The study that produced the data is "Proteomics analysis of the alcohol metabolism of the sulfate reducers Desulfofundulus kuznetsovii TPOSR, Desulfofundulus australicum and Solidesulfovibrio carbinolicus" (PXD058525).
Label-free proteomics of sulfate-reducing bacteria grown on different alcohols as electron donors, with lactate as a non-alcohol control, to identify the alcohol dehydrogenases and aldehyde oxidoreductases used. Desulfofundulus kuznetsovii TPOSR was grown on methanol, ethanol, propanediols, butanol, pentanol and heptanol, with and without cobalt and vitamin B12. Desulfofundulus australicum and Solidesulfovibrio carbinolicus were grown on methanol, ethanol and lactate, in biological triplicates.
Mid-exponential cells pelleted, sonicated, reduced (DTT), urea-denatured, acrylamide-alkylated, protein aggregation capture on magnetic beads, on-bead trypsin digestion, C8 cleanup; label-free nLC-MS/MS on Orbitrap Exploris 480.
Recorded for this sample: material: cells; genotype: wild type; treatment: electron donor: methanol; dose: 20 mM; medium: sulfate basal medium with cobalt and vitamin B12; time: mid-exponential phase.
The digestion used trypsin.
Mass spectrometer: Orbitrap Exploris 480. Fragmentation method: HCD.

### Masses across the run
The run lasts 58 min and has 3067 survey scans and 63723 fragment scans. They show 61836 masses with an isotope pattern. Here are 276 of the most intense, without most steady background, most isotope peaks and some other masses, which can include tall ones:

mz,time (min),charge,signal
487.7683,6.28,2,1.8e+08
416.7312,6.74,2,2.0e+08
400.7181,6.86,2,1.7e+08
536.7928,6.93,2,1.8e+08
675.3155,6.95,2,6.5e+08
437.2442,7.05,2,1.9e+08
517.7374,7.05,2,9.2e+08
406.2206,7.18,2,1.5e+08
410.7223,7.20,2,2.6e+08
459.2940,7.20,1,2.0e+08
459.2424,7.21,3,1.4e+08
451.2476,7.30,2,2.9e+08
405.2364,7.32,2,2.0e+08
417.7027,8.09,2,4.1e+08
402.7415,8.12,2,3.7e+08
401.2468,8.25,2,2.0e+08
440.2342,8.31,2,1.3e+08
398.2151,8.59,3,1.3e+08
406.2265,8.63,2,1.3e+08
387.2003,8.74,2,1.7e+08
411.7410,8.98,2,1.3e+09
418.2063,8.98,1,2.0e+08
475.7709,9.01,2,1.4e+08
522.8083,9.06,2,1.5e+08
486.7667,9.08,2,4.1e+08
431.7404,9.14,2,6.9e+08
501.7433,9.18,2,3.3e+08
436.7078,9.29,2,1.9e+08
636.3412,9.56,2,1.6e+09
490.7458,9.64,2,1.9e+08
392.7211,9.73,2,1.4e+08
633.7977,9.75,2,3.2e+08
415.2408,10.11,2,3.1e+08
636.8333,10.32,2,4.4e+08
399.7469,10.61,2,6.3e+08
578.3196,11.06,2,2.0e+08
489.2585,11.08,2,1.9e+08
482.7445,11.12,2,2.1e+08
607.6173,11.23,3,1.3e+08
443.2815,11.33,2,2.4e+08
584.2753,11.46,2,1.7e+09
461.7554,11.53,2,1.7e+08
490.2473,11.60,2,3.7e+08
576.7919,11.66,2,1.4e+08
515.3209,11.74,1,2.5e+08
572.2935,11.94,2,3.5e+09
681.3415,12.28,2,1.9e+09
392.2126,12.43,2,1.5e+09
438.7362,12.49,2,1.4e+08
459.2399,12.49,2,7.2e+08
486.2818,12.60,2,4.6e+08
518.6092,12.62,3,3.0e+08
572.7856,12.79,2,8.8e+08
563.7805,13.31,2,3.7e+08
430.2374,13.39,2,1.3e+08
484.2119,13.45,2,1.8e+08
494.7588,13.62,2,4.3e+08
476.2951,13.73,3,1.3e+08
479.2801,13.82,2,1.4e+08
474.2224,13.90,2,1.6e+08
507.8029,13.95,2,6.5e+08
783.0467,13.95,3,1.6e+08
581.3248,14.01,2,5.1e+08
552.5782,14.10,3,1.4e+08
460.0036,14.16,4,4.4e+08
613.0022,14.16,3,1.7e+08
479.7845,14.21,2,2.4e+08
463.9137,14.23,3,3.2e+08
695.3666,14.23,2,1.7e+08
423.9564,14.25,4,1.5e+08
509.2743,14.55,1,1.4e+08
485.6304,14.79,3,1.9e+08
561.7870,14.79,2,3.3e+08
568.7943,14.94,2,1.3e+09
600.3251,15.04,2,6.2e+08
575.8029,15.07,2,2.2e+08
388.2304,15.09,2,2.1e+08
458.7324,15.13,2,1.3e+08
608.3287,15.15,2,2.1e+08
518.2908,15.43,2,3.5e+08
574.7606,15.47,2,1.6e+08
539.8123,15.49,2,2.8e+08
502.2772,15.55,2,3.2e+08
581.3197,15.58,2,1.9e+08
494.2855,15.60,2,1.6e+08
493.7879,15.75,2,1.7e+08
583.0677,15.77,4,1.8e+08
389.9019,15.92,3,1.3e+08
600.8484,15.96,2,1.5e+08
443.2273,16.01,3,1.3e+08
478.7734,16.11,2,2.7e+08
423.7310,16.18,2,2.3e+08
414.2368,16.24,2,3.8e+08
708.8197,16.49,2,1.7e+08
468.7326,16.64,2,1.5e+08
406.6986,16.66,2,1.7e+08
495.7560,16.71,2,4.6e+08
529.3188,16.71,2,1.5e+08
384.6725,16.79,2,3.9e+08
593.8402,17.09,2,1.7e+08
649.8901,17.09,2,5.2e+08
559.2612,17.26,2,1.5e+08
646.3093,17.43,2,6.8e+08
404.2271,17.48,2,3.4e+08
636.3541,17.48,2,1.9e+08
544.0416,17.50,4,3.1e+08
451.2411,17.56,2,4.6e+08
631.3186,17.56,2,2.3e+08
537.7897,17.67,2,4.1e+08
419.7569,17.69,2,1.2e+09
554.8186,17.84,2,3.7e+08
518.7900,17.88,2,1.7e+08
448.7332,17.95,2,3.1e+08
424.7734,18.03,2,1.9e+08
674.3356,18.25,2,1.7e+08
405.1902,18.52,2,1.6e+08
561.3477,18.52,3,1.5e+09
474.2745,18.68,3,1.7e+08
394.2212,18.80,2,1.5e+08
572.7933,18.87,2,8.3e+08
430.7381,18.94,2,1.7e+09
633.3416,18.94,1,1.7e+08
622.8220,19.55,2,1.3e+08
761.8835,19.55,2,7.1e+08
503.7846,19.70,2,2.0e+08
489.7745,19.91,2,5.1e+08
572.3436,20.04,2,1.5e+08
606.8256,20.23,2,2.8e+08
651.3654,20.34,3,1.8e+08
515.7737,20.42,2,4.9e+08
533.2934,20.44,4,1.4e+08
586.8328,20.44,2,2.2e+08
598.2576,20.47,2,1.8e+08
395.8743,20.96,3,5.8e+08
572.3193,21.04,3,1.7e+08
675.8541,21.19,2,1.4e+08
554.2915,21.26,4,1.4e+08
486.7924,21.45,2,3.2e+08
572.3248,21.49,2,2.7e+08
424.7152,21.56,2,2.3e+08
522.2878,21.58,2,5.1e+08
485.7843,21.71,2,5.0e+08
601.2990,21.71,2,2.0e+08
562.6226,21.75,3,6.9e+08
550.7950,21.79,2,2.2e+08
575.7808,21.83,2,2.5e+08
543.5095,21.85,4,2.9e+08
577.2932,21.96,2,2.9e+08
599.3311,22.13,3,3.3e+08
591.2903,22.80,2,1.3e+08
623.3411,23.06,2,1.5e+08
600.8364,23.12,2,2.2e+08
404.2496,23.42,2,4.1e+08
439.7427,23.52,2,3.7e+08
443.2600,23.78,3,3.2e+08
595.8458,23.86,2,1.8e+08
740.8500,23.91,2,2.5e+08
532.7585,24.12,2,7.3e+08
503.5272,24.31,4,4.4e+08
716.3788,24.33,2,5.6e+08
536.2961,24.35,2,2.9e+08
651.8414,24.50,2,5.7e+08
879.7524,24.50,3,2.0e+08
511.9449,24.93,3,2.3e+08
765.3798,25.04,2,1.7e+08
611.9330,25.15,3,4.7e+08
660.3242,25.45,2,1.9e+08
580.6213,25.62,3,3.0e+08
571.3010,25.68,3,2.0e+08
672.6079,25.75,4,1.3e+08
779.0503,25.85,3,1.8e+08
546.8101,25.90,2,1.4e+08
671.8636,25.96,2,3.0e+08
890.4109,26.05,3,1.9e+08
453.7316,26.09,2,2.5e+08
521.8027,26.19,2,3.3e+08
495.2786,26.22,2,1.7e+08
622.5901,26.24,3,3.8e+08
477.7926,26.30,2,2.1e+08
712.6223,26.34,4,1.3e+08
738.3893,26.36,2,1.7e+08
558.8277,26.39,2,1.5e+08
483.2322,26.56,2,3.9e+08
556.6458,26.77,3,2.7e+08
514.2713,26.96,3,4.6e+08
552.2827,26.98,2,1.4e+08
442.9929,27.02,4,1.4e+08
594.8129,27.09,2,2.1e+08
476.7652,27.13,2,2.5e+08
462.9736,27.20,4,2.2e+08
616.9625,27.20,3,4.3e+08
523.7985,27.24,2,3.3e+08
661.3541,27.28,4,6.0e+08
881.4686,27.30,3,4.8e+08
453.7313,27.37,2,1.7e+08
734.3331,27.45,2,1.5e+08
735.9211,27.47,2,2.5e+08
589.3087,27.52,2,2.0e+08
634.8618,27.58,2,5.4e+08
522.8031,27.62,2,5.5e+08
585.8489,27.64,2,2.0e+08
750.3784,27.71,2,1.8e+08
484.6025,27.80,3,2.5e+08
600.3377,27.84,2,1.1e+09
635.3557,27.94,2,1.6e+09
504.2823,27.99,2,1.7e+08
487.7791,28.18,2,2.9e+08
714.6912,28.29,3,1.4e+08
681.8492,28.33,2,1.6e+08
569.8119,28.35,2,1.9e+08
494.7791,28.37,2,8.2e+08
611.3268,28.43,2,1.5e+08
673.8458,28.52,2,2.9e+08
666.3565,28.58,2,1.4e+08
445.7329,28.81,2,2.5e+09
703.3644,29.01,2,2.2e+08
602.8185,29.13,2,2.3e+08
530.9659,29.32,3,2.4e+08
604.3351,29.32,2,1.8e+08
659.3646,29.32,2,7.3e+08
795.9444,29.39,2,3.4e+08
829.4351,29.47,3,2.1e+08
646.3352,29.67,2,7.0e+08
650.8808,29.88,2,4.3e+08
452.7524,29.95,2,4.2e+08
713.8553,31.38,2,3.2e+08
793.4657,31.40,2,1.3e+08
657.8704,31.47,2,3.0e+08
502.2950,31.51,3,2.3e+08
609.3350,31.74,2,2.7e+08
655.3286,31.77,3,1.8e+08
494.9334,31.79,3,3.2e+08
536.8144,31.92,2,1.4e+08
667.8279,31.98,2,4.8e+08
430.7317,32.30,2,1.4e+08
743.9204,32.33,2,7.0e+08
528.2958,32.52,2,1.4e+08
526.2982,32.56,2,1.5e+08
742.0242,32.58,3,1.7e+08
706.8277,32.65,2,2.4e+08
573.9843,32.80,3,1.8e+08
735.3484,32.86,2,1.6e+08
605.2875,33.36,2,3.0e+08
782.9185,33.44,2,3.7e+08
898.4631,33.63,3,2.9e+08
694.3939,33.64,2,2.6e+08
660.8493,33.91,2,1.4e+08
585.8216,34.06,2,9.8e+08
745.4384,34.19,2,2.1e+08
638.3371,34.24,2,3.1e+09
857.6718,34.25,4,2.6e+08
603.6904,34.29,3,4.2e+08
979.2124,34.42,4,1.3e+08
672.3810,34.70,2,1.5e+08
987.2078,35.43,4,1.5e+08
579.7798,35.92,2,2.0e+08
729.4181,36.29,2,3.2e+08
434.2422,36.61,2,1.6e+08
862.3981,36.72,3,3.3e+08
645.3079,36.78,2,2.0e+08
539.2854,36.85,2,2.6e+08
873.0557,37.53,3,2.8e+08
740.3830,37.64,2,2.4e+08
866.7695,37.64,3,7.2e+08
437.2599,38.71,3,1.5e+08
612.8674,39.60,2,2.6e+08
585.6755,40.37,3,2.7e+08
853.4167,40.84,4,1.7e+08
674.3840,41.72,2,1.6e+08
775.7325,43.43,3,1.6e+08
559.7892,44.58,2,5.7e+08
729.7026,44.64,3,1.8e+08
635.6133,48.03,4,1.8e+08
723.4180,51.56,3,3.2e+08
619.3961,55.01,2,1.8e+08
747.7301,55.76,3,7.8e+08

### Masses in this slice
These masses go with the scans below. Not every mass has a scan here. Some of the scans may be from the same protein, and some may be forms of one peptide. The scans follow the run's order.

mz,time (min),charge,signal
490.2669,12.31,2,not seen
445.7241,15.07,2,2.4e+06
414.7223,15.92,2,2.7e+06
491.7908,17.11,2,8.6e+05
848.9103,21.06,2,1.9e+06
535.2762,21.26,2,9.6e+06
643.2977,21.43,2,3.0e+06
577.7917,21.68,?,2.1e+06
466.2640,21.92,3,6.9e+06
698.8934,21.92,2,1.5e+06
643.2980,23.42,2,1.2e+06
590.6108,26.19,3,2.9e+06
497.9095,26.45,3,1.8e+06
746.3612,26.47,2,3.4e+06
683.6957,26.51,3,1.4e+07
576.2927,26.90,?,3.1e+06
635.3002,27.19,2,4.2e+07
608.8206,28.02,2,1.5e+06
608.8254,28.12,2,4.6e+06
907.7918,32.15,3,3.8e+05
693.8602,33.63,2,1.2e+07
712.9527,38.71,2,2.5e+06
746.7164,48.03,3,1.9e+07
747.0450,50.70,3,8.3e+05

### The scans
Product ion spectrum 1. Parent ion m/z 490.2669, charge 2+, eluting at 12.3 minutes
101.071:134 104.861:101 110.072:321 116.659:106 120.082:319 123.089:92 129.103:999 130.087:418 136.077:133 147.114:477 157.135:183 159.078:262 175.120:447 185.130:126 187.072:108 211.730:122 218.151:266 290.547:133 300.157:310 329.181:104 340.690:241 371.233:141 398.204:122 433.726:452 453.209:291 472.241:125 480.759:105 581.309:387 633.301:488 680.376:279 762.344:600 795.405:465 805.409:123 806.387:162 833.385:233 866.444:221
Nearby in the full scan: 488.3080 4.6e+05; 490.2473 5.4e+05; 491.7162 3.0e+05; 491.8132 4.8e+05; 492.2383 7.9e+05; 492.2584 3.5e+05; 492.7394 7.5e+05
Peaks accounted for: 136.08 = immonium Y, 157.14 = a2+, 175.12 = y1+, 185.13 = b2+, 300.16 = b3+, 340.69 = y5++, 398.20 = y6++, 433.73 = y7++, 453.21 = y3+, 581.31 = y4+, 680.38 = y5+, 795.41 = y6+, 805.41 = b7+, 866.44 = y7+
Leading candidate: LADVKYDR
Estimated confidence: secure, 99%

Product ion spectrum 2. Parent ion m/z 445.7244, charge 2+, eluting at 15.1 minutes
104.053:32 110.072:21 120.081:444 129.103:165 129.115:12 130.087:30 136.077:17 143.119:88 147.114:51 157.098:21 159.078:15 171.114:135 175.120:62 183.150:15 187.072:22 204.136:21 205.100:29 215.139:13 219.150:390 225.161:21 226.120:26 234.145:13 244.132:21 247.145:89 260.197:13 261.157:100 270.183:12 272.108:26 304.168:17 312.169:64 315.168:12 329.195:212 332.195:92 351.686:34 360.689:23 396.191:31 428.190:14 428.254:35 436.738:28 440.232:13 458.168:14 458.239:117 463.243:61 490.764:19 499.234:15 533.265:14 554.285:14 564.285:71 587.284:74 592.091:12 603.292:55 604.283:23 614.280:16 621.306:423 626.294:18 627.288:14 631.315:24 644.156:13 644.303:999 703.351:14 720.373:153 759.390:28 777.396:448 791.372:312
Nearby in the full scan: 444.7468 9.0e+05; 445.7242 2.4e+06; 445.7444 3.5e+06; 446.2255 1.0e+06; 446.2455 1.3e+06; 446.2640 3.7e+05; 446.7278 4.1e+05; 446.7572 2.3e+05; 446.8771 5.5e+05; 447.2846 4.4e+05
Peaks accounted for: 120.08 = immonium F, 129.12 = immonium R, 159.08 = internal GE-CO, 175.12 = y1+, 187.07 = internal GE, 205.10 = internal FG, 219.15 = a2+, 247.15 = b2+, 304.17 = b3+, 312.17 = y3-NH3+, 329.20 = y3+, 396.19 = y7++, 440.23 = y4-H2O+, 458.24 = y4+, 587.28 = y5+, 626.29 = y6-H2O+, 644.30 = y6+, 791.37 = y7+
Leading candidate: VFGEEPGR
Estimated confidence: secure, 99%
Likely also present: LGVGTMANK [z=2] - 147.11 = y1+, 171.11 = b2+, 261.16 = y2+, 270.18 = b3+, 332.20 = y3+, 428.25 = b5+, 564.29 = y5+, 621.31 = y6+, 720.37 = y7+, 777.40 = y8+

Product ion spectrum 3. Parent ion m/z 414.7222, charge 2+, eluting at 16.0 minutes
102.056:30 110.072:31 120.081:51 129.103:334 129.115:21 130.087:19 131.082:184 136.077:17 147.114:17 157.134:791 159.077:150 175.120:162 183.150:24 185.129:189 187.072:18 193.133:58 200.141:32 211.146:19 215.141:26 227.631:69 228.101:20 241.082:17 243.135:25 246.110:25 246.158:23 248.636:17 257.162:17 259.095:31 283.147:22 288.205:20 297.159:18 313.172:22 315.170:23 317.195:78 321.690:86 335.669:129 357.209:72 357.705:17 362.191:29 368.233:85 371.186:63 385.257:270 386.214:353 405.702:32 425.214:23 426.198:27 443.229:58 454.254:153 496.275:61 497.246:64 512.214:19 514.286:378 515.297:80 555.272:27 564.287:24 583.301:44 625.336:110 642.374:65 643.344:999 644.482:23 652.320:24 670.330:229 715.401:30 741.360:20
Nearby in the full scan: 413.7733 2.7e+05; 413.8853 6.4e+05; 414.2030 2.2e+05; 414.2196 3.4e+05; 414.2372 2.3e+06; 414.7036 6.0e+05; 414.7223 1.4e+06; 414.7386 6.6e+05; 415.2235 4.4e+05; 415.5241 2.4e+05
Peaks accounted for: -
Leading candidate: unknown

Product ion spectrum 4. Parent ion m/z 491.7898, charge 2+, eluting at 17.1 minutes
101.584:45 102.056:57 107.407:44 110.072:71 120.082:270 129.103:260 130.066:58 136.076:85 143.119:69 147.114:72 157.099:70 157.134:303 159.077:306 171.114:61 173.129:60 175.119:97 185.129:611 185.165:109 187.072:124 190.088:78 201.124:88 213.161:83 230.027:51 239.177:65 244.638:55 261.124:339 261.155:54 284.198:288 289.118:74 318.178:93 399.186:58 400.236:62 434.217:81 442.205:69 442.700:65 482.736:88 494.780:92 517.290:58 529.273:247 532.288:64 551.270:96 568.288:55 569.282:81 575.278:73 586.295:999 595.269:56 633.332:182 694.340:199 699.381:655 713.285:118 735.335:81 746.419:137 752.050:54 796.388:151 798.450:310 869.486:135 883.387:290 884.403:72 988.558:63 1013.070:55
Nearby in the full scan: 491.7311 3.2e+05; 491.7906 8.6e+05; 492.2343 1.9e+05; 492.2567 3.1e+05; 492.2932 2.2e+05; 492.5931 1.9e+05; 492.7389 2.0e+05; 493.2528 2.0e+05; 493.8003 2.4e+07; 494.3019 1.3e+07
Peaks accounted for: 129.10 = y1-H2O+, 143.12 = internal AV-CO, 147.11 = y1+, 157.13 = a2+, 171.11 = internal AV, 185.13 = b2+, 185.17 = internal VL-CO, 213.16 = internal VL, 261.16 = y3+, 284.20 = b3+, 318.18 = y4+, 529.27 = y6+, 586.30 = y7+, 699.38 = y8+, 798.45 = y9+, 869.49 = y10+
Leading candidate: LAVLGPNGGGK
Estimated confidence: secure, 99%

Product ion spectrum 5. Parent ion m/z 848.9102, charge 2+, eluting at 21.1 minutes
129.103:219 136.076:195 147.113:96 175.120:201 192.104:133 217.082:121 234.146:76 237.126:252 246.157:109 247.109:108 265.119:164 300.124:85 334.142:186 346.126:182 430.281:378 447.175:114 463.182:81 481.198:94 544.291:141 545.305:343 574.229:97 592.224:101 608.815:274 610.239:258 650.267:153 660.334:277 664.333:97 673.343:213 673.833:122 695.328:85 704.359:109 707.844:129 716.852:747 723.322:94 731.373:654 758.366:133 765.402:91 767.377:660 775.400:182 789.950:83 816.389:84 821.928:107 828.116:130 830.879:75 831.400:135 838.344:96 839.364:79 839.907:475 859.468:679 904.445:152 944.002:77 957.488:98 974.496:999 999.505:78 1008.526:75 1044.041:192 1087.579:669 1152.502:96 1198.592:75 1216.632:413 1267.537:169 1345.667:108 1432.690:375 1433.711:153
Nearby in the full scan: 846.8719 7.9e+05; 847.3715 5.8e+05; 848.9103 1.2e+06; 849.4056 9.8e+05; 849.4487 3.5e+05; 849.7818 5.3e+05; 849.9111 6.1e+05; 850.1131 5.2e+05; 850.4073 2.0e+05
Peaks accounted for: 136.08 = immonium Y, 175.12 = y1+, 217.08 = internal SE, 237.13 = a2+, 246.16 = y2+, 247.11 = b2-H2O+, 265.12 = b2+, 334.14 = b3-H2O+, 346.13 = internal SEE, 430.28 = y4+, 447.18 = internal TSEE, 463.18 = b4-H2O+, 481.20 = b4+, 544.29 = y10++, 545.31 = y5+, 592.22 = b5-H2O+, 608.82 = y11++, 610.24 = b5+, 660.33 = y6+, 664.33 = y12-H2O++, 673.34 = y12++, 695.33 = a6+, 707.84 = y13-H2O++, 716.85 = y13++, 723.32 = b6+, 731.37 = y7+, 758.37 = y14-H2O++, 767.38 = y14++, 838.34 = b7+, 839.91 = p-H2O++, 859.47 = y8+, 974.50 = y9+, 1087.58 = y10+, 1152.50 = b10+, 1216.63 = y11+, 1267.54 = b11+, 1345.67 = y12+, 1432.69 = y13+
Leading candidate: YTSEEIDKADDALAR
Estimated confidence: secure, 99%

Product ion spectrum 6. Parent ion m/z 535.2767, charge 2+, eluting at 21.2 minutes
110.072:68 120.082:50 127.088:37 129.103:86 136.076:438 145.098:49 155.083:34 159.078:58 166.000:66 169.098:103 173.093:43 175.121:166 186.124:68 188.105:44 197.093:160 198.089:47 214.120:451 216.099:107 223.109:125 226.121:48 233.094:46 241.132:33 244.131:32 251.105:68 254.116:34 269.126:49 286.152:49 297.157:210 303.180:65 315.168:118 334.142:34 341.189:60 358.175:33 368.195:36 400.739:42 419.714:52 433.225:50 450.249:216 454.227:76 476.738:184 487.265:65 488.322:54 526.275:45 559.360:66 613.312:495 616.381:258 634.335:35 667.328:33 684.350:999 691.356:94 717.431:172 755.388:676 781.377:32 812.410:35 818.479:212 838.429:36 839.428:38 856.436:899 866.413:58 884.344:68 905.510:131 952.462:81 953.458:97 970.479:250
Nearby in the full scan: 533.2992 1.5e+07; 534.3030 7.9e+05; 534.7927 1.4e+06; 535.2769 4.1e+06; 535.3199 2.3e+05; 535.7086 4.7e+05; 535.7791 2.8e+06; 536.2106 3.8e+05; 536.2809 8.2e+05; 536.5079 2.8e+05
Peaks accounted for: 120.08 = immonium F, 136.08 = immonium Y, 145.10 = internal TA-CO, 155.08 = internal TA-H2O, 173.09 = internal TA, 175.12 = y1+, 186.12 = a2+, 188.11 = internal NT-CO, 197.09 = b2-NH3+, 198.09 = internal NT-H2O, 214.12 = b2+, 216.10 = internal NT, 226.12 = internal TAA-H2O, 244.13 = internal TAA, 286.15 = y2-NH3+, 297.16 = b3-H2O+, 303.18 = y2+, 315.17 = b3+, 358.18 = internal NTAA, 368.20 = b4-H2O+, 419.71 = y7-H2O++, 433.23 = y3-NH3+, 450.25 = y3+, 476.74 = y8-H2O++, 526.28 = p-H2O++, 613.31 = y4+, 667.33 = y5-NH3+, 684.35 = y5+, 755.39 = y6+, 838.43 = y7-H2O+, 839.43 = y7-H2O+ 13C, 856.44 = y7+, 952.46 = y8-H2O+, 953.46 = y8-NH3+, 970.48 = y8+
Leading candidate: VNTAAYFQR
Estimated confidence: secure, 99%

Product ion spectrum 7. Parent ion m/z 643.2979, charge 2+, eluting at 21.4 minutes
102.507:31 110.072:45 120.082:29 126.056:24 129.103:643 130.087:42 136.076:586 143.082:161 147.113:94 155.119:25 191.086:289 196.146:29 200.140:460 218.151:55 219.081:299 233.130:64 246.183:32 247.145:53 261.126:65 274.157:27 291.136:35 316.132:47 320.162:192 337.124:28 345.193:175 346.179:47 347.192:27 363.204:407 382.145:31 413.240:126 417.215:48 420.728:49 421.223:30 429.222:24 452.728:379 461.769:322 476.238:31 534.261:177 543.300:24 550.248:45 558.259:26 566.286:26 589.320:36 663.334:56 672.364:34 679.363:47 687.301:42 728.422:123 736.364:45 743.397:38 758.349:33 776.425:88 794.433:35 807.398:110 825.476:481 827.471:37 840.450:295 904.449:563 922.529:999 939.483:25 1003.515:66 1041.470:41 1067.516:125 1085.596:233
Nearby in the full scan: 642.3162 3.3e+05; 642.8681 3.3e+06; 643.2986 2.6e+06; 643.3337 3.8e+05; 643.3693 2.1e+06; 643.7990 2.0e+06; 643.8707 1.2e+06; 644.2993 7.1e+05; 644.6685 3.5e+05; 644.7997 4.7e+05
Peaks accounted for: 129.10 = y1-H2O+, 130.09 = y1-NH3+, 136.08 = immonium Y, 147.11 = y1+, 191.09 = a2+, 218.15 = y2+, 219.08 = b2+, 316.13 = internal PAM(ox), 347.19 = y3+, 382.15 = b3+, 420.73 = y8-CH4SO++, 429.22 = internal PAM(ox)I, 452.73 = y8++, 476.24 = y4+, 534.26 = y9++, 558.26 = internal PAM(ox)IE, 589.32 = y5+, 672.36 = y6-CH4SO+, 687.30 = internal PAM(ox)IEE, 736.36 = y6+, 743.40 = y7-CH4SO+, 807.40 = y7+, 840.45 = y8-CH4SO+, 904.45 = y8+, 1003.52 = y9-CH4SO+, 1067.52 = y9+
Leading candidate: SMYPAM(ox)IEEAK
Estimated confidence: secure, 99%
Likely also present: AKYPPPEELIK [z=2] - 200.14 = b2+, 363.20 = b3+, 728.42 = y6+, 825.48 = y7+, 922.53 = y8+, 1085.60 = y9+

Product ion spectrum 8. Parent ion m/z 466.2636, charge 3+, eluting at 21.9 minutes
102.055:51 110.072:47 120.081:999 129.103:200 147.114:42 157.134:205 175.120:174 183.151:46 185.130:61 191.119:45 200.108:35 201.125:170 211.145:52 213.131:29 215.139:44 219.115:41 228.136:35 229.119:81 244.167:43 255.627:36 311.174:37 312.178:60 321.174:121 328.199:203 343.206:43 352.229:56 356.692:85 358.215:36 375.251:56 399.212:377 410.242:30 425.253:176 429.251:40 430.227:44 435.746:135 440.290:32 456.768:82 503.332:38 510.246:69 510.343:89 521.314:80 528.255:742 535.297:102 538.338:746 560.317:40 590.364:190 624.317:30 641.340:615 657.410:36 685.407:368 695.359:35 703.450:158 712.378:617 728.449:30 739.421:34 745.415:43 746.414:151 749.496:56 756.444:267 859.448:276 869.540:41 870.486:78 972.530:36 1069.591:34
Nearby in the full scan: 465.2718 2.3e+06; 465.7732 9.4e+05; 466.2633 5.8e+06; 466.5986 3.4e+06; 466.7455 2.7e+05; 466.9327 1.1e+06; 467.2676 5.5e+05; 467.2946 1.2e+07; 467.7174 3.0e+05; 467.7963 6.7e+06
Peaks accounted for: 102.06 = immonium E, 110.07 = immonium H, 120.08 = immonium F, 157.13 = internal AL-CO, 175.12 = y1+, 183.15 = internal PL-CO, 185.13 = internal AL, 191.12 = internal FA-CO, 200.11 = y3++, 211.15 = internal PL, 213.13 = b5++, 219.12 = internal FA, 255.63 = y4-H2O++, 311.17 = b4-NH3+, 312.18 = y2+, 321.17 = y5++, 328.20 = b4+, 343.21 = b7++, 356.69 = y6++, 358.22 = internal PLF, 399.21 = y3+, 425.25 = b5+, 429.25 = internal APLF, 430.23 = y7++, 510.25 = y4-H2O+, 510.34 = a6+, 521.31 = b6-NH3+, 528.26 = y4+, 535.30 = y9++, 538.34 = b6+, 624.32 = y5-NH3+, 641.34 = y5+, 657.41 = a7+, 685.41 = b7+, 712.38 = y6+, 728.45 = a8+, 739.42 = b8-NH3+, 756.44 = b8+, 859.45 = y7+, 972.53 = y8+, 1069.59 = y9+
Leading candidate: KGAAPLFALESHR
Estimated confidence: secure, 99%

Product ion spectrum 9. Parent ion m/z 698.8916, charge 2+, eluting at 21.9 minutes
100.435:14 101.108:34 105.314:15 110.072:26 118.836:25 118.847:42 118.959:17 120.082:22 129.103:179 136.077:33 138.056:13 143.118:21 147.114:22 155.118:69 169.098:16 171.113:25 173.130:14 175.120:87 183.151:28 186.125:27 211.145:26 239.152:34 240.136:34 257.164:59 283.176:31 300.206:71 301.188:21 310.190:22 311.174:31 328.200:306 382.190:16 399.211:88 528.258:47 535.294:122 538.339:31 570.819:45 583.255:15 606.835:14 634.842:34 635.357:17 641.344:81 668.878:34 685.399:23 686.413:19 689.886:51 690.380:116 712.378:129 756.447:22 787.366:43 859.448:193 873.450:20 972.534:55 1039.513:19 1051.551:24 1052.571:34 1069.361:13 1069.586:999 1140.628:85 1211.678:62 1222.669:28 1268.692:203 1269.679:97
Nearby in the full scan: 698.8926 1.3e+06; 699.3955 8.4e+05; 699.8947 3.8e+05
The same neutral mass as scan 8, at another charge and at about the same time. Shared peaks include that scan's y3+, y4+, y5+, y6+, y7+, y8+, y9+ and y9++.
Peaks accounted for: 101.11 = a1+, 110.07 = immonium H, 120.08 = immonium F, 169.10 = b2-NH3+, 175.12 = y1+, 183.15 = internal PL-CO, 186.13 = b2+, 211.15 = internal PL, 239.15 = b3-H2O+, 240.14 = b3-NH3+, 257.16 = b3+, 300.21 = a4+, 310.19 = b4-H2O+, 311.17 = b4-NH3+, 328.20 = b4+, 382.19 = y3-NH3+, 399.21 = y3+, 528.26 = y4+, 535.29 = y9++, 538.34 = b6+, 570.82 = y10++, 634.84 = y12++, 641.34 = y5+, 685.40 = b7+, 689.89 = p-H2O++, 690.38 = p-NH3++, 712.38 = y6+, 756.45 = b8+, 859.45 = y7+, 972.53 = y8+, 1052.57 = y9-NH3+, 1069.59 = y9+, 1140.63 = y10+, 1211.68 = y11+, 1222.67 = b12+, 1268.69 = y12+
Leading candidate: KGAAPLFALESHR
Estimated confidence: secure, 99%

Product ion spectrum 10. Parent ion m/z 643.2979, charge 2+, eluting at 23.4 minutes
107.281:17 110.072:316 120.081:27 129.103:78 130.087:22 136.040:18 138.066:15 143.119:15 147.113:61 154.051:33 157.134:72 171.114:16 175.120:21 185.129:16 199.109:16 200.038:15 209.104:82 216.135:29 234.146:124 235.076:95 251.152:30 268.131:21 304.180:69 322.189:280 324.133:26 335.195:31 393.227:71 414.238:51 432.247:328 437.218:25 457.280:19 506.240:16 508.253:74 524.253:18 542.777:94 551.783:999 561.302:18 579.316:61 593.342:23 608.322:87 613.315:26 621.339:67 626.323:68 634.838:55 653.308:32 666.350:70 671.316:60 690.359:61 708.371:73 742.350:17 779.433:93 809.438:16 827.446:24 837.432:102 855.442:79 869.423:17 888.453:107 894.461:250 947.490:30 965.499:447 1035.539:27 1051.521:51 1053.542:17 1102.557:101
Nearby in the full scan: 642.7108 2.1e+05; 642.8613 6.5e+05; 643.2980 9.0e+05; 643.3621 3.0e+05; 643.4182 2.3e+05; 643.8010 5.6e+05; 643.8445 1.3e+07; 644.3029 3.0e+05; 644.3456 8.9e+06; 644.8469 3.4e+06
Peaks accounted for: 129.10 = y1-H2O+, 130.09 = y1-NH3+, 147.11 = y1+, 235.08 = b2+, 888.45 = y8+, 1051.52 = y9+
Leading candidate: SM(ox)YPAMIEEAK
Estimated confidence: probable, 90%
Likely also present: ALHADLSFPTSK [z=2] - 185.13 = b2+, 234.15 = y2+, 322.19 = b3+, 335.20 = y3+, 393.23 = b4+, 432.25 = y4+, 508.25 = b5+, 579.32 = y5+, 621.34 = b6+, 666.35 = y6+, 708.37 = b7+, 779.43 = y7+, 894.46 = y8+, 965.50 = y9+, 1053.54 = b10+, 1102.56 = y10+

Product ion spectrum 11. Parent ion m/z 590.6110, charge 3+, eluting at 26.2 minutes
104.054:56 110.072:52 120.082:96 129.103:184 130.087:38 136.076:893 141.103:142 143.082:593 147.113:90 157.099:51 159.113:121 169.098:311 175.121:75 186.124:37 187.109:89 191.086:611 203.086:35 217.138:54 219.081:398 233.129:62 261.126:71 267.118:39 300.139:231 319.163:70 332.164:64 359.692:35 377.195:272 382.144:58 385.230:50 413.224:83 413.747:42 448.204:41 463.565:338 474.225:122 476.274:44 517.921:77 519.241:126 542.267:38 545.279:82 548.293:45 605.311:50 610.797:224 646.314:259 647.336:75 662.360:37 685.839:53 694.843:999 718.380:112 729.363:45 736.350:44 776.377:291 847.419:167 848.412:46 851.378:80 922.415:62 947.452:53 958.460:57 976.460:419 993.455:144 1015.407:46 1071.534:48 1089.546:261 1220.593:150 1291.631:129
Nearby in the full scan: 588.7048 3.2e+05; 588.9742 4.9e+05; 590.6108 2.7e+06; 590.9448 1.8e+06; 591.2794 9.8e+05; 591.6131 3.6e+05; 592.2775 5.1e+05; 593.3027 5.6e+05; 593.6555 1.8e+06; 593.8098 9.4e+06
Relative to scan 7, the neutral mass is about 484.23 Da heavier. Recurring here: scan 7's b2+, b3+ and y1+. Moved by the same mass, divided by the ion's charge: scan 7's y6+ to 1220.59 (y11+ here), y7+ to 1291.63 (y12+ here), y8++ to 694.84 (y13++ here), y9++ to 776.38 (y14++ here).
Peaks accounted for: 104.05 = immonium M, 129.10 = y1-H2O+, 130.09 = y1-NH3+, 136.08 = immonium Y, 141.10 = internal PA-CO, 147.11 = y1+, 169.10 = internal PA, 191.09 = a2+, 203.09 = internal AM, 219.08 = b2+, 233.13 = internal YP-CO, 261.13 = internal YP, 300.14 = internal PAM, 319.16 = y3+, 332.16 = internal YPA, 359.69 = y7++, 382.14 = b3+, 413.22 = internal PAMI, 448.20 = y4+, 463.57 = y13+++, 517.92 = y14+++, 519.24 = y5+, 542.27 = internal PAMIE, 545.28 = y10++, 610.80 = y11++, 646.31 = y12++, 647.34 = y6+, 685.84 = y13-H2O++, 694.84 = y13++, 718.38 = y7+, 776.38 = y14++, 847.42 = y8+, 958.46 = y9-H2O+, 976.46 = y9+, 1071.53 = y10-H2O+, 1089.55 = y10+, 1220.59 = y11+, 1291.63 = y12+
Leading candidate: SMYPAMIEEAKAEGDK
Estimated confidence: secure, 99%
Likely also present: SVAADMEVMAR [z=2] - 175.12 = y1+, 187.11 = b2+, 377.20 = y3+, 605.31 = y5+, 736.35 = y6+, 851.38 = y7+, 922.42 = y8+, 993.46 = y9+

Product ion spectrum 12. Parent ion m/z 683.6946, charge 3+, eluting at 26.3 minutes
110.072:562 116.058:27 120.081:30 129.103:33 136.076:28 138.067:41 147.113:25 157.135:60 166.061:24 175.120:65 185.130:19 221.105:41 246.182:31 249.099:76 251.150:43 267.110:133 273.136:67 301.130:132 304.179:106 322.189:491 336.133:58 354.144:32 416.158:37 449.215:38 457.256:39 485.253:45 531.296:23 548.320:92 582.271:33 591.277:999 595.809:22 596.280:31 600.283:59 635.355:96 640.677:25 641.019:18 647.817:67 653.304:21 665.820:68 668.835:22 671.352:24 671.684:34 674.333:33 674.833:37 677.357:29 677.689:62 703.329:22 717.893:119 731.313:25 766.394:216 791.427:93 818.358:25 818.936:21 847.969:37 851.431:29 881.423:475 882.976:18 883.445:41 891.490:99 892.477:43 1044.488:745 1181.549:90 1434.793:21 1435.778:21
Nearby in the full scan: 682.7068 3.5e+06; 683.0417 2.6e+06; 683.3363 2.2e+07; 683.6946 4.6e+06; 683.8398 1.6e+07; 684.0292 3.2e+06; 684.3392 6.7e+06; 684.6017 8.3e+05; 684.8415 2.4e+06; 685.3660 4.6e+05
Peaks accounted for: -
Leading candidate: no confident match

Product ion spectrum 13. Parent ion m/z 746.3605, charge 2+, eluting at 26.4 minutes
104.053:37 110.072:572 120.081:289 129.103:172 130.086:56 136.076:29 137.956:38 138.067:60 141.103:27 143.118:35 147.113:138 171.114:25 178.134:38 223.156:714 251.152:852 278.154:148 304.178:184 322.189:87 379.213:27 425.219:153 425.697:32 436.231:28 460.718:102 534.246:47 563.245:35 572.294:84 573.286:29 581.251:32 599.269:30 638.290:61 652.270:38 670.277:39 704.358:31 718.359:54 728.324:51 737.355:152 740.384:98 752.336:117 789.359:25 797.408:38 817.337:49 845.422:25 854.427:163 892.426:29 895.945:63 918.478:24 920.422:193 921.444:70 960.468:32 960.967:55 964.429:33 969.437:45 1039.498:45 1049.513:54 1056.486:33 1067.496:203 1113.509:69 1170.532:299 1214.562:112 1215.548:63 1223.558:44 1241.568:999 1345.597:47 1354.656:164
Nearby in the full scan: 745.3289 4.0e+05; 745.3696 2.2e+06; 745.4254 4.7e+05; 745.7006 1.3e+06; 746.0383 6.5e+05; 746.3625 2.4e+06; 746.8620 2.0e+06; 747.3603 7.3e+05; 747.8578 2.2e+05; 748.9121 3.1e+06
Peaks accounted for: 104.05 = immonium M, 110.07 = immonium H, 120.08 = immonium F, 129.10 = y1-H2O+, 130.09 = y1-NH3+, 147.11 = y1+, 223.16 = a2+, 251.15 = b2+, 278.15 = y2+, 304.18 = b3-H2O+, 322.19 = b3+, 379.21 = b4+, 425.22 = y3+, 436.23 = b5+, 460.72 = b11++, 534.25 = b12++, 572.29 = y4+, 638.29 = b7+, 737.36 = p-H2O++, 740.38 = y6+, 752.34 = b9+, 797.41 = y7+, 854.43 = y8+, 892.43 = a11+, 920.42 = b11+, 1039.50 = a12+, 1056.49 = y10+, 1067.50 = b12+, 1113.51 = y11+, 1170.53 = y12+, 1214.56 = b13+, 1223.56 = y13-H2O+, 1241.57 = y13+, 1345.60 = b14+, 1354.66 = y14+
Leading candidate: HLAGGSDGGPAFFMK
Estimated confidence: secure, 99%

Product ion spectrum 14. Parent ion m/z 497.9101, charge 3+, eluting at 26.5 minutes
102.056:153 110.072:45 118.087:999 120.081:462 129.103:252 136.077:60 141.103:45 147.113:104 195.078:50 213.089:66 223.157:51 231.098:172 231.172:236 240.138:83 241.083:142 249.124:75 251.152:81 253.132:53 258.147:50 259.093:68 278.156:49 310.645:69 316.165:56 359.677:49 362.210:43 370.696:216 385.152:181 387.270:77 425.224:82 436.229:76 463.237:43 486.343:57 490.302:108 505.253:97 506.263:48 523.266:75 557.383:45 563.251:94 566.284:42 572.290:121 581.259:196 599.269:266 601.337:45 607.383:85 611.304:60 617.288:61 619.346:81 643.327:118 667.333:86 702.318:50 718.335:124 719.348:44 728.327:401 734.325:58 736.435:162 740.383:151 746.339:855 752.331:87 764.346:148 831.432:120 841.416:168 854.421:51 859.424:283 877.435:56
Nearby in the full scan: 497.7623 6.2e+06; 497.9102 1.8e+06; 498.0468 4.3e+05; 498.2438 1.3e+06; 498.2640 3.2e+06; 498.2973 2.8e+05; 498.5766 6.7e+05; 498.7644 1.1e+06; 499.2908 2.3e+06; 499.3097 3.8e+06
The same neutral mass as scan 13, at another charge and at about the same time. The peaks in common include that scan's b5+, b9+, y1+, y2+, y3+, y4+, y6+ and y8+.
Peaks accounted for: 110.07 = immonium H, 120.08 = immonium F, 129.10 = y1-H2O+, 147.11 = y1+, 223.16 = a2+, 251.15 = b2+, 253.13 = b6-H2O++, 278.16 = y2+, 310.65 = b7-H2O++, 316.17 = internal PAF, 370.70 = y6++, 425.22 = y3+, 436.23 = b5+, 463.24 = internal PAFF, 505.25 = b6-H2O+, 523.27 = b6+, 572.29 = y4+, 643.33 = y5+, 734.33 = b9-H2O+, 740.38 = y6+, 752.33 = b9+, 854.42 = y8+
Leading candidate: HLAGGSDGGPAFFMK
Estimated confidence: secure, 99%

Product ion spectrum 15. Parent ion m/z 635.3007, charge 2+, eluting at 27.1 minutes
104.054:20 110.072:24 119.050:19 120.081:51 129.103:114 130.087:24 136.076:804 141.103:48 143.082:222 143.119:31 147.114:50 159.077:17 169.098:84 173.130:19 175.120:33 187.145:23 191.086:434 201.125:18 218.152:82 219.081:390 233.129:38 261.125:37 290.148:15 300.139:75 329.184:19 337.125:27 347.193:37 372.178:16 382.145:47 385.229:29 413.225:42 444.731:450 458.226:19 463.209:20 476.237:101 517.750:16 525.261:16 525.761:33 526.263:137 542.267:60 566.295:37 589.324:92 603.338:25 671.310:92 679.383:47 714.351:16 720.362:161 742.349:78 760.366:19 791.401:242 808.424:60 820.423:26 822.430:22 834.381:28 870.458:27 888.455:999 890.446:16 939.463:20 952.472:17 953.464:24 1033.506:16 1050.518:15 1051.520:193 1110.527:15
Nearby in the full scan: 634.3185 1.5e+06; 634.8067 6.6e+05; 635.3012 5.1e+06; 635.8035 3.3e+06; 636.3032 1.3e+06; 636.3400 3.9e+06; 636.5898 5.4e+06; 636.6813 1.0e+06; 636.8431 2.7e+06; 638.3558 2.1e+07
Relative to scan 7, this peptide measures about 15.99 Da lighter. The peaks in common include scan 7's b2+, b3+, y1+, y2+, y3+, y4+ and y5+. Shifted by that mass, divided by the ion's charge: scan 7's y6+ to 720.36, y7+ to 791.40, y8+ to 888.46, y8++ to 444.73, y9+ to 1051.52.
Peaks accounted for: 104.05 = immonium M, 129.10 = y1-H2O+, 130.09 = y1-NH3+, 136.08 = immonium Y, 141.10 = internal PA-CO, 147.11 = y1+, 169.10 = internal PA, 191.09 = a2+, 201.13 = y2-NH3+, 218.15 = y2+, 219.08 = b2+, 233.13 = internal YP-CO, 261.13 = internal YP, 300.14 = internal PAM, 329.18 = y3-H2O+, 347.19 = y3+, 372.18 = internal IEE, 382.15 = b3+, 413.23 = internal PAMI, 444.73 = y8++, 458.23 = y4-H2O+, 476.24 = y4+, 517.75 = y9-NH3++, 526.26 = y9++, 542.27 = internal PAMIE, 589.32 = y5+, 671.31 = internal PAMIEE, 720.36 = y6+, 791.40 = y7+, 888.46 = y8+, 1033.51 = y9-H2O+, 1051.52 = y9+
Leading candidate: SMYPAMIEEAK
Estimated confidence: secure, 99%

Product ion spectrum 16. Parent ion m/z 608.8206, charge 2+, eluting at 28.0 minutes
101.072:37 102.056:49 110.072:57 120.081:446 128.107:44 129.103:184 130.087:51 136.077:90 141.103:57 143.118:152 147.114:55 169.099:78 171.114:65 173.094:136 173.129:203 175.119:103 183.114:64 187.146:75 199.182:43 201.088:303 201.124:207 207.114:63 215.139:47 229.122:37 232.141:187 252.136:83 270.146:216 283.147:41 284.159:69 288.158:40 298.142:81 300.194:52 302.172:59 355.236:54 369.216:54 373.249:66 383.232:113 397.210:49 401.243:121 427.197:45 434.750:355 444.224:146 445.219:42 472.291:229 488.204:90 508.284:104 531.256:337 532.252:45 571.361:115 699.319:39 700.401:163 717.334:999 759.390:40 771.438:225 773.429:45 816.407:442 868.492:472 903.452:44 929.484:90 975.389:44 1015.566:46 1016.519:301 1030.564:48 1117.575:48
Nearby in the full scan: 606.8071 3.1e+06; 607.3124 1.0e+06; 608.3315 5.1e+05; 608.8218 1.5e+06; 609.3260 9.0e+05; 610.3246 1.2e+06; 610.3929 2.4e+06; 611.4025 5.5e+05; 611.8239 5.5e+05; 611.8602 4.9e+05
Peaks accounted for: 173.13 = a2+, 175.12 = y1+, 183.11 = b2-H2O+, 201.12 = b2+, 232.14 = y2+, 270.15 = b3-H2O+, 288.16 = b3+, 300.19 = internal SLV, 302.17 = internal TSL, 373.25 = a4+, 383.23 = b4-H2O+, 401.24 = b4+, 427.20 = y4-NH3+, 444.22 = y4+, 531.26 = y5+, 699.32 = y6-H2O+, 717.33 = y6+, 773.43 = b7+, 816.41 = y7+, 929.48 = y8+, 1016.52 = y9+, 1117.58 = y10+
Leading candidate: VTSLVWSPDGR
Estimated confidence: secure, 99%

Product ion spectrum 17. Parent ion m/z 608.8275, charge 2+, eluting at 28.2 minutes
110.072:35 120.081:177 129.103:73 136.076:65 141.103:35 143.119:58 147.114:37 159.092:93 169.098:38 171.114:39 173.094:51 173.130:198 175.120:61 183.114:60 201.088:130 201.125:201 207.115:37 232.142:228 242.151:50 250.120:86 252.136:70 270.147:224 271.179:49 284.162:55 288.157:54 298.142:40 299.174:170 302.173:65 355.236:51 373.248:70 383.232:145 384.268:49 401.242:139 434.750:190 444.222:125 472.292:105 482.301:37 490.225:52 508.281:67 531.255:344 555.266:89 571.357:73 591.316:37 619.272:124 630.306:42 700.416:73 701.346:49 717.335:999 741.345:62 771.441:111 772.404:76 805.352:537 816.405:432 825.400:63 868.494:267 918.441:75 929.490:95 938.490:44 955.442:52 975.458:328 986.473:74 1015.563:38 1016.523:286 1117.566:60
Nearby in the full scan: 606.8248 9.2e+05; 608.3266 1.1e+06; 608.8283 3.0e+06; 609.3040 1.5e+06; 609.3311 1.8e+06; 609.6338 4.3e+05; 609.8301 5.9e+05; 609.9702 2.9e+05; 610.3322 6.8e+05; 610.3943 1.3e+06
The same precursor as scan 16 and at about the same time. Shared peaks include scan 16's y2+, y4+, y5+, y6+, y7+, y8+, y9+ and y10+.
Peaks accounted for: 159.09 = immonium W, 173.13 = a2+, 175.12 = y1+, 183.11 = b2-H2O+, 201.13 = b2+, 232.14 = y2+, 270.15 = b3-H2O+, 284.16 = internal TSL-H2O, 288.16 = b3+, 302.17 = internal TSL, 373.25 = a4+, 383.23 = b4-H2O+, 401.24 = b4+, 444.22 = y4+, 482.30 = b5-H2O+, 531.26 = y5+, 717.34 = y6+, 816.41 = y7+, 929.49 = y8+, 1016.52 = y9+, 1117.57 = y10+
Leading candidate: VTSLVWSPDGR
Estimated confidence: probable, 90%
Likely also present: RDVMQAAVDVWHNER [z=3] - 555.27 = y4+, 630.31 = b5+, 701.35 = b6+, 741.35 = y5+, 955.44 = y7+, 986.47 = b9+

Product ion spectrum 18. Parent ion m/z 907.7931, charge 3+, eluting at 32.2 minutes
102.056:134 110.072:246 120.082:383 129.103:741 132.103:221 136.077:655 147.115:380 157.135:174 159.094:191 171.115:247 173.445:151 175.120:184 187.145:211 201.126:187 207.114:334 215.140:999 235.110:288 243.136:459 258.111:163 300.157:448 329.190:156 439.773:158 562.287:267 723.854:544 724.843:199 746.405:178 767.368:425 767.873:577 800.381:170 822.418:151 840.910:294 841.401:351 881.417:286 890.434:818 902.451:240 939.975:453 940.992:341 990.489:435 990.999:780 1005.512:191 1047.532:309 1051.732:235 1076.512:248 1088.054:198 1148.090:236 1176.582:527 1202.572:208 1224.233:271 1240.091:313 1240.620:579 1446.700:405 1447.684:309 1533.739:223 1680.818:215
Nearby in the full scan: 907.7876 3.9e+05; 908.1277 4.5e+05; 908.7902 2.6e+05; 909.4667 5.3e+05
Peaks accounted for: 102.06 = immonium E, 120.08 = immonium F, 129.10 = y1-H2O+, 147.12 = y1+, 201.13 = internal TV, 207.11 = internal FS-CO, 215.14 = a2+, 235.11 = internal FS, 243.14 = b2+, 258.11 = internal EGA, 300.16 = b3+, 329.19 = y6-H2O++, 562.29 = y5+, 723.85 = y13++, 746.41 = y7+, 767.37 = y14++, 767.87 = y14++ 13C, 840.91 = y15++, 881.42 = y16-H2O++, 890.43 = y16++, 939.98 = y17++, 990.49 = y18++, 991.00 = y18++ 13C, 1240.09 = y24++, 1446.70 = y13+, 1533.74 = y14+, 1680.82 = y15+
Leading candidate: LEGAGSNLTVVFSPDNDKMALATQDK
Estimated confidence: probable, 90%

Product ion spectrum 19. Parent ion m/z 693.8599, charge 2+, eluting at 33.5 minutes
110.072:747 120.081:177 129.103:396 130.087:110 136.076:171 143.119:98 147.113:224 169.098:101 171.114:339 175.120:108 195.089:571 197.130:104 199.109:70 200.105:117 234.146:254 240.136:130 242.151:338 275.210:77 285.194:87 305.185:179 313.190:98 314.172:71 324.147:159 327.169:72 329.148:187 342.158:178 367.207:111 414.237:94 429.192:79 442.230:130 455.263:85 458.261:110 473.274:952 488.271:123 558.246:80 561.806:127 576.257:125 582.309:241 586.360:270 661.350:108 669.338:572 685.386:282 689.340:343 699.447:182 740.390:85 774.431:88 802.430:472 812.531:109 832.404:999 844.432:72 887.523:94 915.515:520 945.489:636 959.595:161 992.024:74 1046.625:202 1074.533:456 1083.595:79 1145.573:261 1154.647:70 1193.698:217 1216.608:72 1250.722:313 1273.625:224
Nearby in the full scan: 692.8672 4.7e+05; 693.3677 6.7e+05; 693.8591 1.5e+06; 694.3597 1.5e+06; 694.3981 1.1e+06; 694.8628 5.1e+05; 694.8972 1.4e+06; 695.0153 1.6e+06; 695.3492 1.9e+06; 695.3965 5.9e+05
Peaks accounted for: 120.08 = immonium F, 136.08 = immonium Y, 143.12 = a2+, 171.11 = b2+, 175.12 = y1+, 200.11 = internal GAA, 242.15 = b3+, 285.19 = a4+, 313.19 = b4+, 314.17 = internal AEL, 329.15 = internal GAAE, 414.24 = a5+, 442.23 = b5+, 582.31 = y4+, 669.34 = y5+, 832.40 = y6+, 945.49 = y7+, 1074.53 = y8+, 1145.57 = y9+, 1216.61 = y10+, 1273.63 = y11+
Leading candidate: IGAAELYSPYFR
Estimated confidence: secure, 99%
Likely also present: HGFSFIILPAASK [z=2] - 147.11 = y1+, 195.09 = b2+, 234.15 = y2+, 305.19 = y3+, 342.16 = b3+, 429.19 = b4+, 473.27 = y5+, 576.26 = b5+, 586.36 = y6+, 699.45 = y7+, 802.43 = b7+, 812.53 = y8+, 915.52 = b8+, 959.60 = y9+, 1046.63 = y10+, 1154.65 = b11+, 1193.70 = y11+, 1250.72 = y12+

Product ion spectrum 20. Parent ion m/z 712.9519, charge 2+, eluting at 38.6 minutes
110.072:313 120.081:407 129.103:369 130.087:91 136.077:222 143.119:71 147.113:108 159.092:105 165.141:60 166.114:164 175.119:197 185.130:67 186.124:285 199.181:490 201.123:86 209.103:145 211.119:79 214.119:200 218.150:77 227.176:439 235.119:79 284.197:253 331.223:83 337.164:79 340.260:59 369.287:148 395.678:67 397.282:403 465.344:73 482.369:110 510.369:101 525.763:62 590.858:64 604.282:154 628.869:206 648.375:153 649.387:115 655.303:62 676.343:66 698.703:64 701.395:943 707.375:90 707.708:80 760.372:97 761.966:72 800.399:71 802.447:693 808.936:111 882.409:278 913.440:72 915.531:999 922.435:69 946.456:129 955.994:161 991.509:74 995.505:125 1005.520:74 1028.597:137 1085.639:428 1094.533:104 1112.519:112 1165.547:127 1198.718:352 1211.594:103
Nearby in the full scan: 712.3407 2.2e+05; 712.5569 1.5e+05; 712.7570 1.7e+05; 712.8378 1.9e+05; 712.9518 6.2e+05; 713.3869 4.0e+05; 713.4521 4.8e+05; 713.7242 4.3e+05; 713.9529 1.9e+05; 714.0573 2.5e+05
Peaks accounted for: 175.12 = y1+, 199.18 = a2+, 227.18 = b2+, 284.20 = internal ILG, 340.26 = b3+, 369.29 = a4+, 397.28 = b4+, 482.37 = a5+, 510.37 = b5+, 590.86 = y12-H2O++, 701.40 = y7+, 802.45 = y8+, 915.53 = y9+, 1085.64 = y11+, 1198.72 = y12+
Leading candidate: LILGILTPSAGTIR
Estimated confidence: secure, 99%

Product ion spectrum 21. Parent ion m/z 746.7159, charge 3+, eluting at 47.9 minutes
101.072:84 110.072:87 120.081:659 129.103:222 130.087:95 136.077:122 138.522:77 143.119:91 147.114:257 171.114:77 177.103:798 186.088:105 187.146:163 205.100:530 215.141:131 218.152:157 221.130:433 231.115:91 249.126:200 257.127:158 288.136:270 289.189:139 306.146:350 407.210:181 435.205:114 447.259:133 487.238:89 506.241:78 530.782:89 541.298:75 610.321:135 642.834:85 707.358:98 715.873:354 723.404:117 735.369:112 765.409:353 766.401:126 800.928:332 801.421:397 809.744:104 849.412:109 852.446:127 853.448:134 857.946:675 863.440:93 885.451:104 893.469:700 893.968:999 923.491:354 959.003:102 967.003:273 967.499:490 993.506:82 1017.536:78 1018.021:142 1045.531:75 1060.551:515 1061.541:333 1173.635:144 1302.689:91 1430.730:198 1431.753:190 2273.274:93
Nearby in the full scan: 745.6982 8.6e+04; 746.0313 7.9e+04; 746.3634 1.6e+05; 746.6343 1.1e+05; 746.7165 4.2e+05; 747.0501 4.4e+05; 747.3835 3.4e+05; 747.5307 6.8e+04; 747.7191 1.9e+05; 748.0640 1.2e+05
Peaks accounted for: 101.07 = immonium Q, 110.07 = immonium H, 120.08 = immonium F, 129.10 = y1-H2O+, 130.09 = y1-NH3+, 136.08 = immonium Y, 143.12 = internal AV-CO, 147.11 = y1+, 171.11 = internal AV, 177.10 = a2+, 186.09 = internal AN, 205.10 = b2+, 218.15 = y2+, 221.13 = internal FT-CO, 231.12 = internal FT-H2O, 249.13 = internal FT, 257.13 = internal ANA, 288.14 = b3-H2O+, 289.19 = y3+, 306.15 = b3+, 435.21 = b4-H2O+, 447.26 = y5+, 506.24 = b5-H2O+, 530.78 = y10++, 610.32 = y6+, 642.83 = y12-NH3++, 707.36 = y13-NH3++, 715.87 = y13++, 723.40 = y7+, 765.41 = y14++, 800.93 = y15++, 852.45 = y8+, 853.45 = y8+ 13C, 857.95 = y16++, 893.47 = y17++, 893.97 = y17++ 13C, 923.49 = y9+, 967.00 = y18++, 967.50 = y18++ 13C, 1017.54 = y19++, 1060.55 = y10+, 1173.64 = y11+, 1430.73 = y13+
Leading candidate: GFTFANAVEQLHAELYSAAAK
Estimated confidence: secure, 99%

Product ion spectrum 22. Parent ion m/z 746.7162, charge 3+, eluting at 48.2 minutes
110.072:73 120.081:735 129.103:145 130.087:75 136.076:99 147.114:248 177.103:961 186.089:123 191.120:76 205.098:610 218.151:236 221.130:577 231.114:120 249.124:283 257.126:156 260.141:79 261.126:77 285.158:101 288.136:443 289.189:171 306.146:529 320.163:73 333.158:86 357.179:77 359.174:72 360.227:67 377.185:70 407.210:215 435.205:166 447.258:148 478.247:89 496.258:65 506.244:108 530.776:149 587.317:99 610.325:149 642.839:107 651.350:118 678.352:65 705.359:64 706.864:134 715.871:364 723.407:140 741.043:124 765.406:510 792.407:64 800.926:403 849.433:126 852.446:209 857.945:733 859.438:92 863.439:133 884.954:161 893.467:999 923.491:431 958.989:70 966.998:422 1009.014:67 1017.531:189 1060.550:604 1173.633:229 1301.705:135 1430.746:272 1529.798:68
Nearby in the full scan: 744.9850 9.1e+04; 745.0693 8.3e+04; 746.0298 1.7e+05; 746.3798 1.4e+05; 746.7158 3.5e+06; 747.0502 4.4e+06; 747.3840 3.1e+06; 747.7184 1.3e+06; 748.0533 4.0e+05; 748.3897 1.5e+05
Same precursor as scan 21 and at about the same time. Recurring here: that scan's y13+, y13++, y14++, y15++, y16++, y17++, y18++ and y19++.
Peaks accounted for: 110.07 = immonium H, 120.08 = immonium F, 129.10 = y1-H2O+, 130.09 = y1-NH3+, 136.08 = immonium Y, 147.11 = y1+, 177.10 = a2+, 186.09 = internal AN, 205.10 = b2+, 218.15 = y2+, 221.13 = internal FT-CO, 231.11 = internal FT-H2O, 249.12 = internal FT, 257.13 = internal ANA, 285.16 = internal NAV, 288.14 = b3-H2O+, 289.19 = y3+, 306.15 = b3+, 320.16 = internal TFA, 333.16 = internal FAN, 357.18 = internal VEQ, 360.23 = y4+, 435.21 = b4-H2O+, 447.26 = y5+, 506.24 = b5-H2O+, 530.78 = y10++, 587.32 = y11++, 610.33 = y6+, 642.84 = y12-NH3++, 651.35 = y12++, 706.86 = y13-H2O++, 715.87 = y13++, 723.41 = y7+, 741.04 = p-NH3+++, 765.41 = y14++, 792.41 = y15-NH3++, 800.93 = y15++, 849.43 = y16-NH3++, 852.45 = y8+, 857.95 = y16++, 884.95 = y17-NH3++, 893.47 = y17++, 923.49 = y9+, 967.00 = y18++, 1009.01 = y19-NH3++, 1017.53 = y19++, 1060.55 = y10+, 1173.63 = y11+, 1301.71 = y12+, 1430.75 = y13+, 1529.80 = y14+
Leading candidate: GFTFANAVEQLHAELYSAAAK
Estimated confidence: secure, 99%

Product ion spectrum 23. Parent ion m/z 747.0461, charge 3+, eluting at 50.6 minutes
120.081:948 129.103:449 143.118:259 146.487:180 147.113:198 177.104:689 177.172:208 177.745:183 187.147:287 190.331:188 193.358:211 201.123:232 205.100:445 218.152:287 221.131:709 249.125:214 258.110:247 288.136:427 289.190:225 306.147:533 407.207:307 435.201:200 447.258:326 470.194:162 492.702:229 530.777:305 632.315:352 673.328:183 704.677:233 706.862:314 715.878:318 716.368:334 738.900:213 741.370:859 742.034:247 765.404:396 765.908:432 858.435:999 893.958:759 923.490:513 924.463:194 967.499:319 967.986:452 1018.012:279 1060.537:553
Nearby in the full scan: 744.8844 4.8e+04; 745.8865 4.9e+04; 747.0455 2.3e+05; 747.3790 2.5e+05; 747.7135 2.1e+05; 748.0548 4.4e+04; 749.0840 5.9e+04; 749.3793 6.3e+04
Compared with scan 22, the neutral mass is about 0.99 Da heavier. Shared peaks include that scan's y2+, y3+, y5+, y9+, y10+, y10++, y13++ and y14++. Moved by the same mass, divided by the ion's charge: that scan's y16++ to 858.44, y17++ to 893.96, y18++ to 967.50, y19++ to 1018.01.
Peaks accounted for: 120.08 = immonium F, 129.10 = y1-H2O+, 147.11 = y1+, 177.10 = a2+, 201.12 = y2-NH3+, 205.10 = b2+, 218.15 = y2+, 221.13 = internal FT-CO, 249.13 = internal FT, 258.11 = internal EQ, 288.14 = b3-H2O+, 289.19 = y3+, 306.15 = b3+, 435.20 = b4-H2O+, 447.26 = y5+, 530.78 = y10++, 706.86 = y13-H2O++, 715.88 = y13++, 741.37 = p-NH3+++, 765.40 = y14++, 765.91 = y14++ 13C, 858.44 = y16++, 893.96 = y17++, 923.49 = y9+, 967.50 = y18++, 1018.01 = y19++, 1060.54 = y10+
Leading candidate: GFTFAN(deam)AVEQLHAELYSAAAK
Estimated confidence: probable, 90%
Runners-up: GFTFANAVEQ(deam)LHAELYSAAAK - outside chance, 10%
The site of the modification is ambiguous.

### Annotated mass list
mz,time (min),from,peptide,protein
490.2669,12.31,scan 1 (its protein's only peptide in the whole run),LADVKYDR,4-hydroxybenzoate polyprenyltransferase (A0A4P6HP22) (rests on one peptide)
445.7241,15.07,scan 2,VFGEEPGR,Metal ABC transporter ATP-binding protein (A0A4P6HLV0)
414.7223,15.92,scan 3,unassigned,-
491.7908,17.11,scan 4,LAVLGPNGGGK,Metal ABC transporter ATP-binding protein (A0A4P6HLV0)
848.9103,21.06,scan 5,YTSEEIDKADDALAR,Metal ABC transporter ATP-binding protein (A0A4P6HLV0)
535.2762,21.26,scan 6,VNTAAYFQR,Uncharacterized protein (A0A4P6HIG4)
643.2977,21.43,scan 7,SMYPAM(ox)IEEAK,Rubrerythrin (A0A4P6HKD0)
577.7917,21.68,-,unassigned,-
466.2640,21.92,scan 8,KGAAPLFALESHR,WD40 repeat domain-containing protein (A0A4P6HKN5)
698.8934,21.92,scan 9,KGAAPLFALESHR,WD40 repeat domain-containing protein (A0A4P6HKN5)
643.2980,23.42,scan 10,SM(ox)YPAMIEEAK,Rubrerythrin (A0A4P6HKD0)
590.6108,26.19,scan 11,SMYPAMIEEAKAEGDK,Rubrerythrin (A0A4P6HKD0)
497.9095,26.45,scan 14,HLAGGSDGGPAFFMK,WD40 repeat domain-containing protein (A0A4P6HKN5)
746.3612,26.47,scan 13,HLAGGSDGGPAFFMK,WD40 repeat domain-containing protein (A0A4P6HKN5)
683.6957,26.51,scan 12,unassigned,-
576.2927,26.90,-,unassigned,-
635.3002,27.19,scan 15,SMYPAMIEEAK,Rubrerythrin (A0A4P6HKD0)
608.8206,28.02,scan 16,VTSLVWSPDGR,WD40 repeat domain-containing protein (A0A4P6HKN5)
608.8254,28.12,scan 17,VTSLVWSPDGR,WD40 repeat domain-containing protein (A0A4P6HKN5)
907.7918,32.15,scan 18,LEGAGSNLTVVFSPDNDKMALATQDK,WD40 repeat domain-containing protein (A0A4P6HKN5)
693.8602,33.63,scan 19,IGAAELYSPYFR,Uncharacterized protein (A0A4P6HIG4)
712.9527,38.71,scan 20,LILGILTPSAGTIR,Metal ABC transporter ATP-binding protein (A0A4P6HLV0)
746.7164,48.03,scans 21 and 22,GFTFANAVEQLHAELYSAAAK,Rubrerythrin (A0A4P6HKD0)
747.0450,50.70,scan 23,GFTFAN(deam)AVEQLHAELYSAAAK (site uncertain),Rubrerythrin (A0A4P6HKD0)

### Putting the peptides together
- Scans 2, 4, 5 and 20: 4 peptides of Metal ABC transporter ATP-binding protein (C3Y92_12425, A0A4P6HLV0, Solidesulfovibrio carbinolicus). These scans cover residues 34-44, 50-71 and 114-128 of its 263 residues.
- Scans 6 and 19: 2 peptides of Uncharacterized protein (C3Y92_06175, A0A4P6HIG4, Solidesulfovibrio carbinolicus). These scans cover residues 102-113 and 158-166 of its 209 residues.
- Scans 7, 10, 11, 15, 21, 22 and 23: 3 peptides of Rubrerythrin (C3Y92_09105, A0A4P6HKD0, Solidesulfovibrio carbinolicus). These scans cover residues 82-97 and 102-122 of its 164 residues.
- Scans 8, 9, 13, 14, 16, 17 and 18: 4 peptides of WD40 repeat domain-containing protein (C3Y92_08120, A0A4P6HKN5, Solidesulfovibrio carbinolicus). These scans cover residues 176-201 and 299-337 of its 339 residues.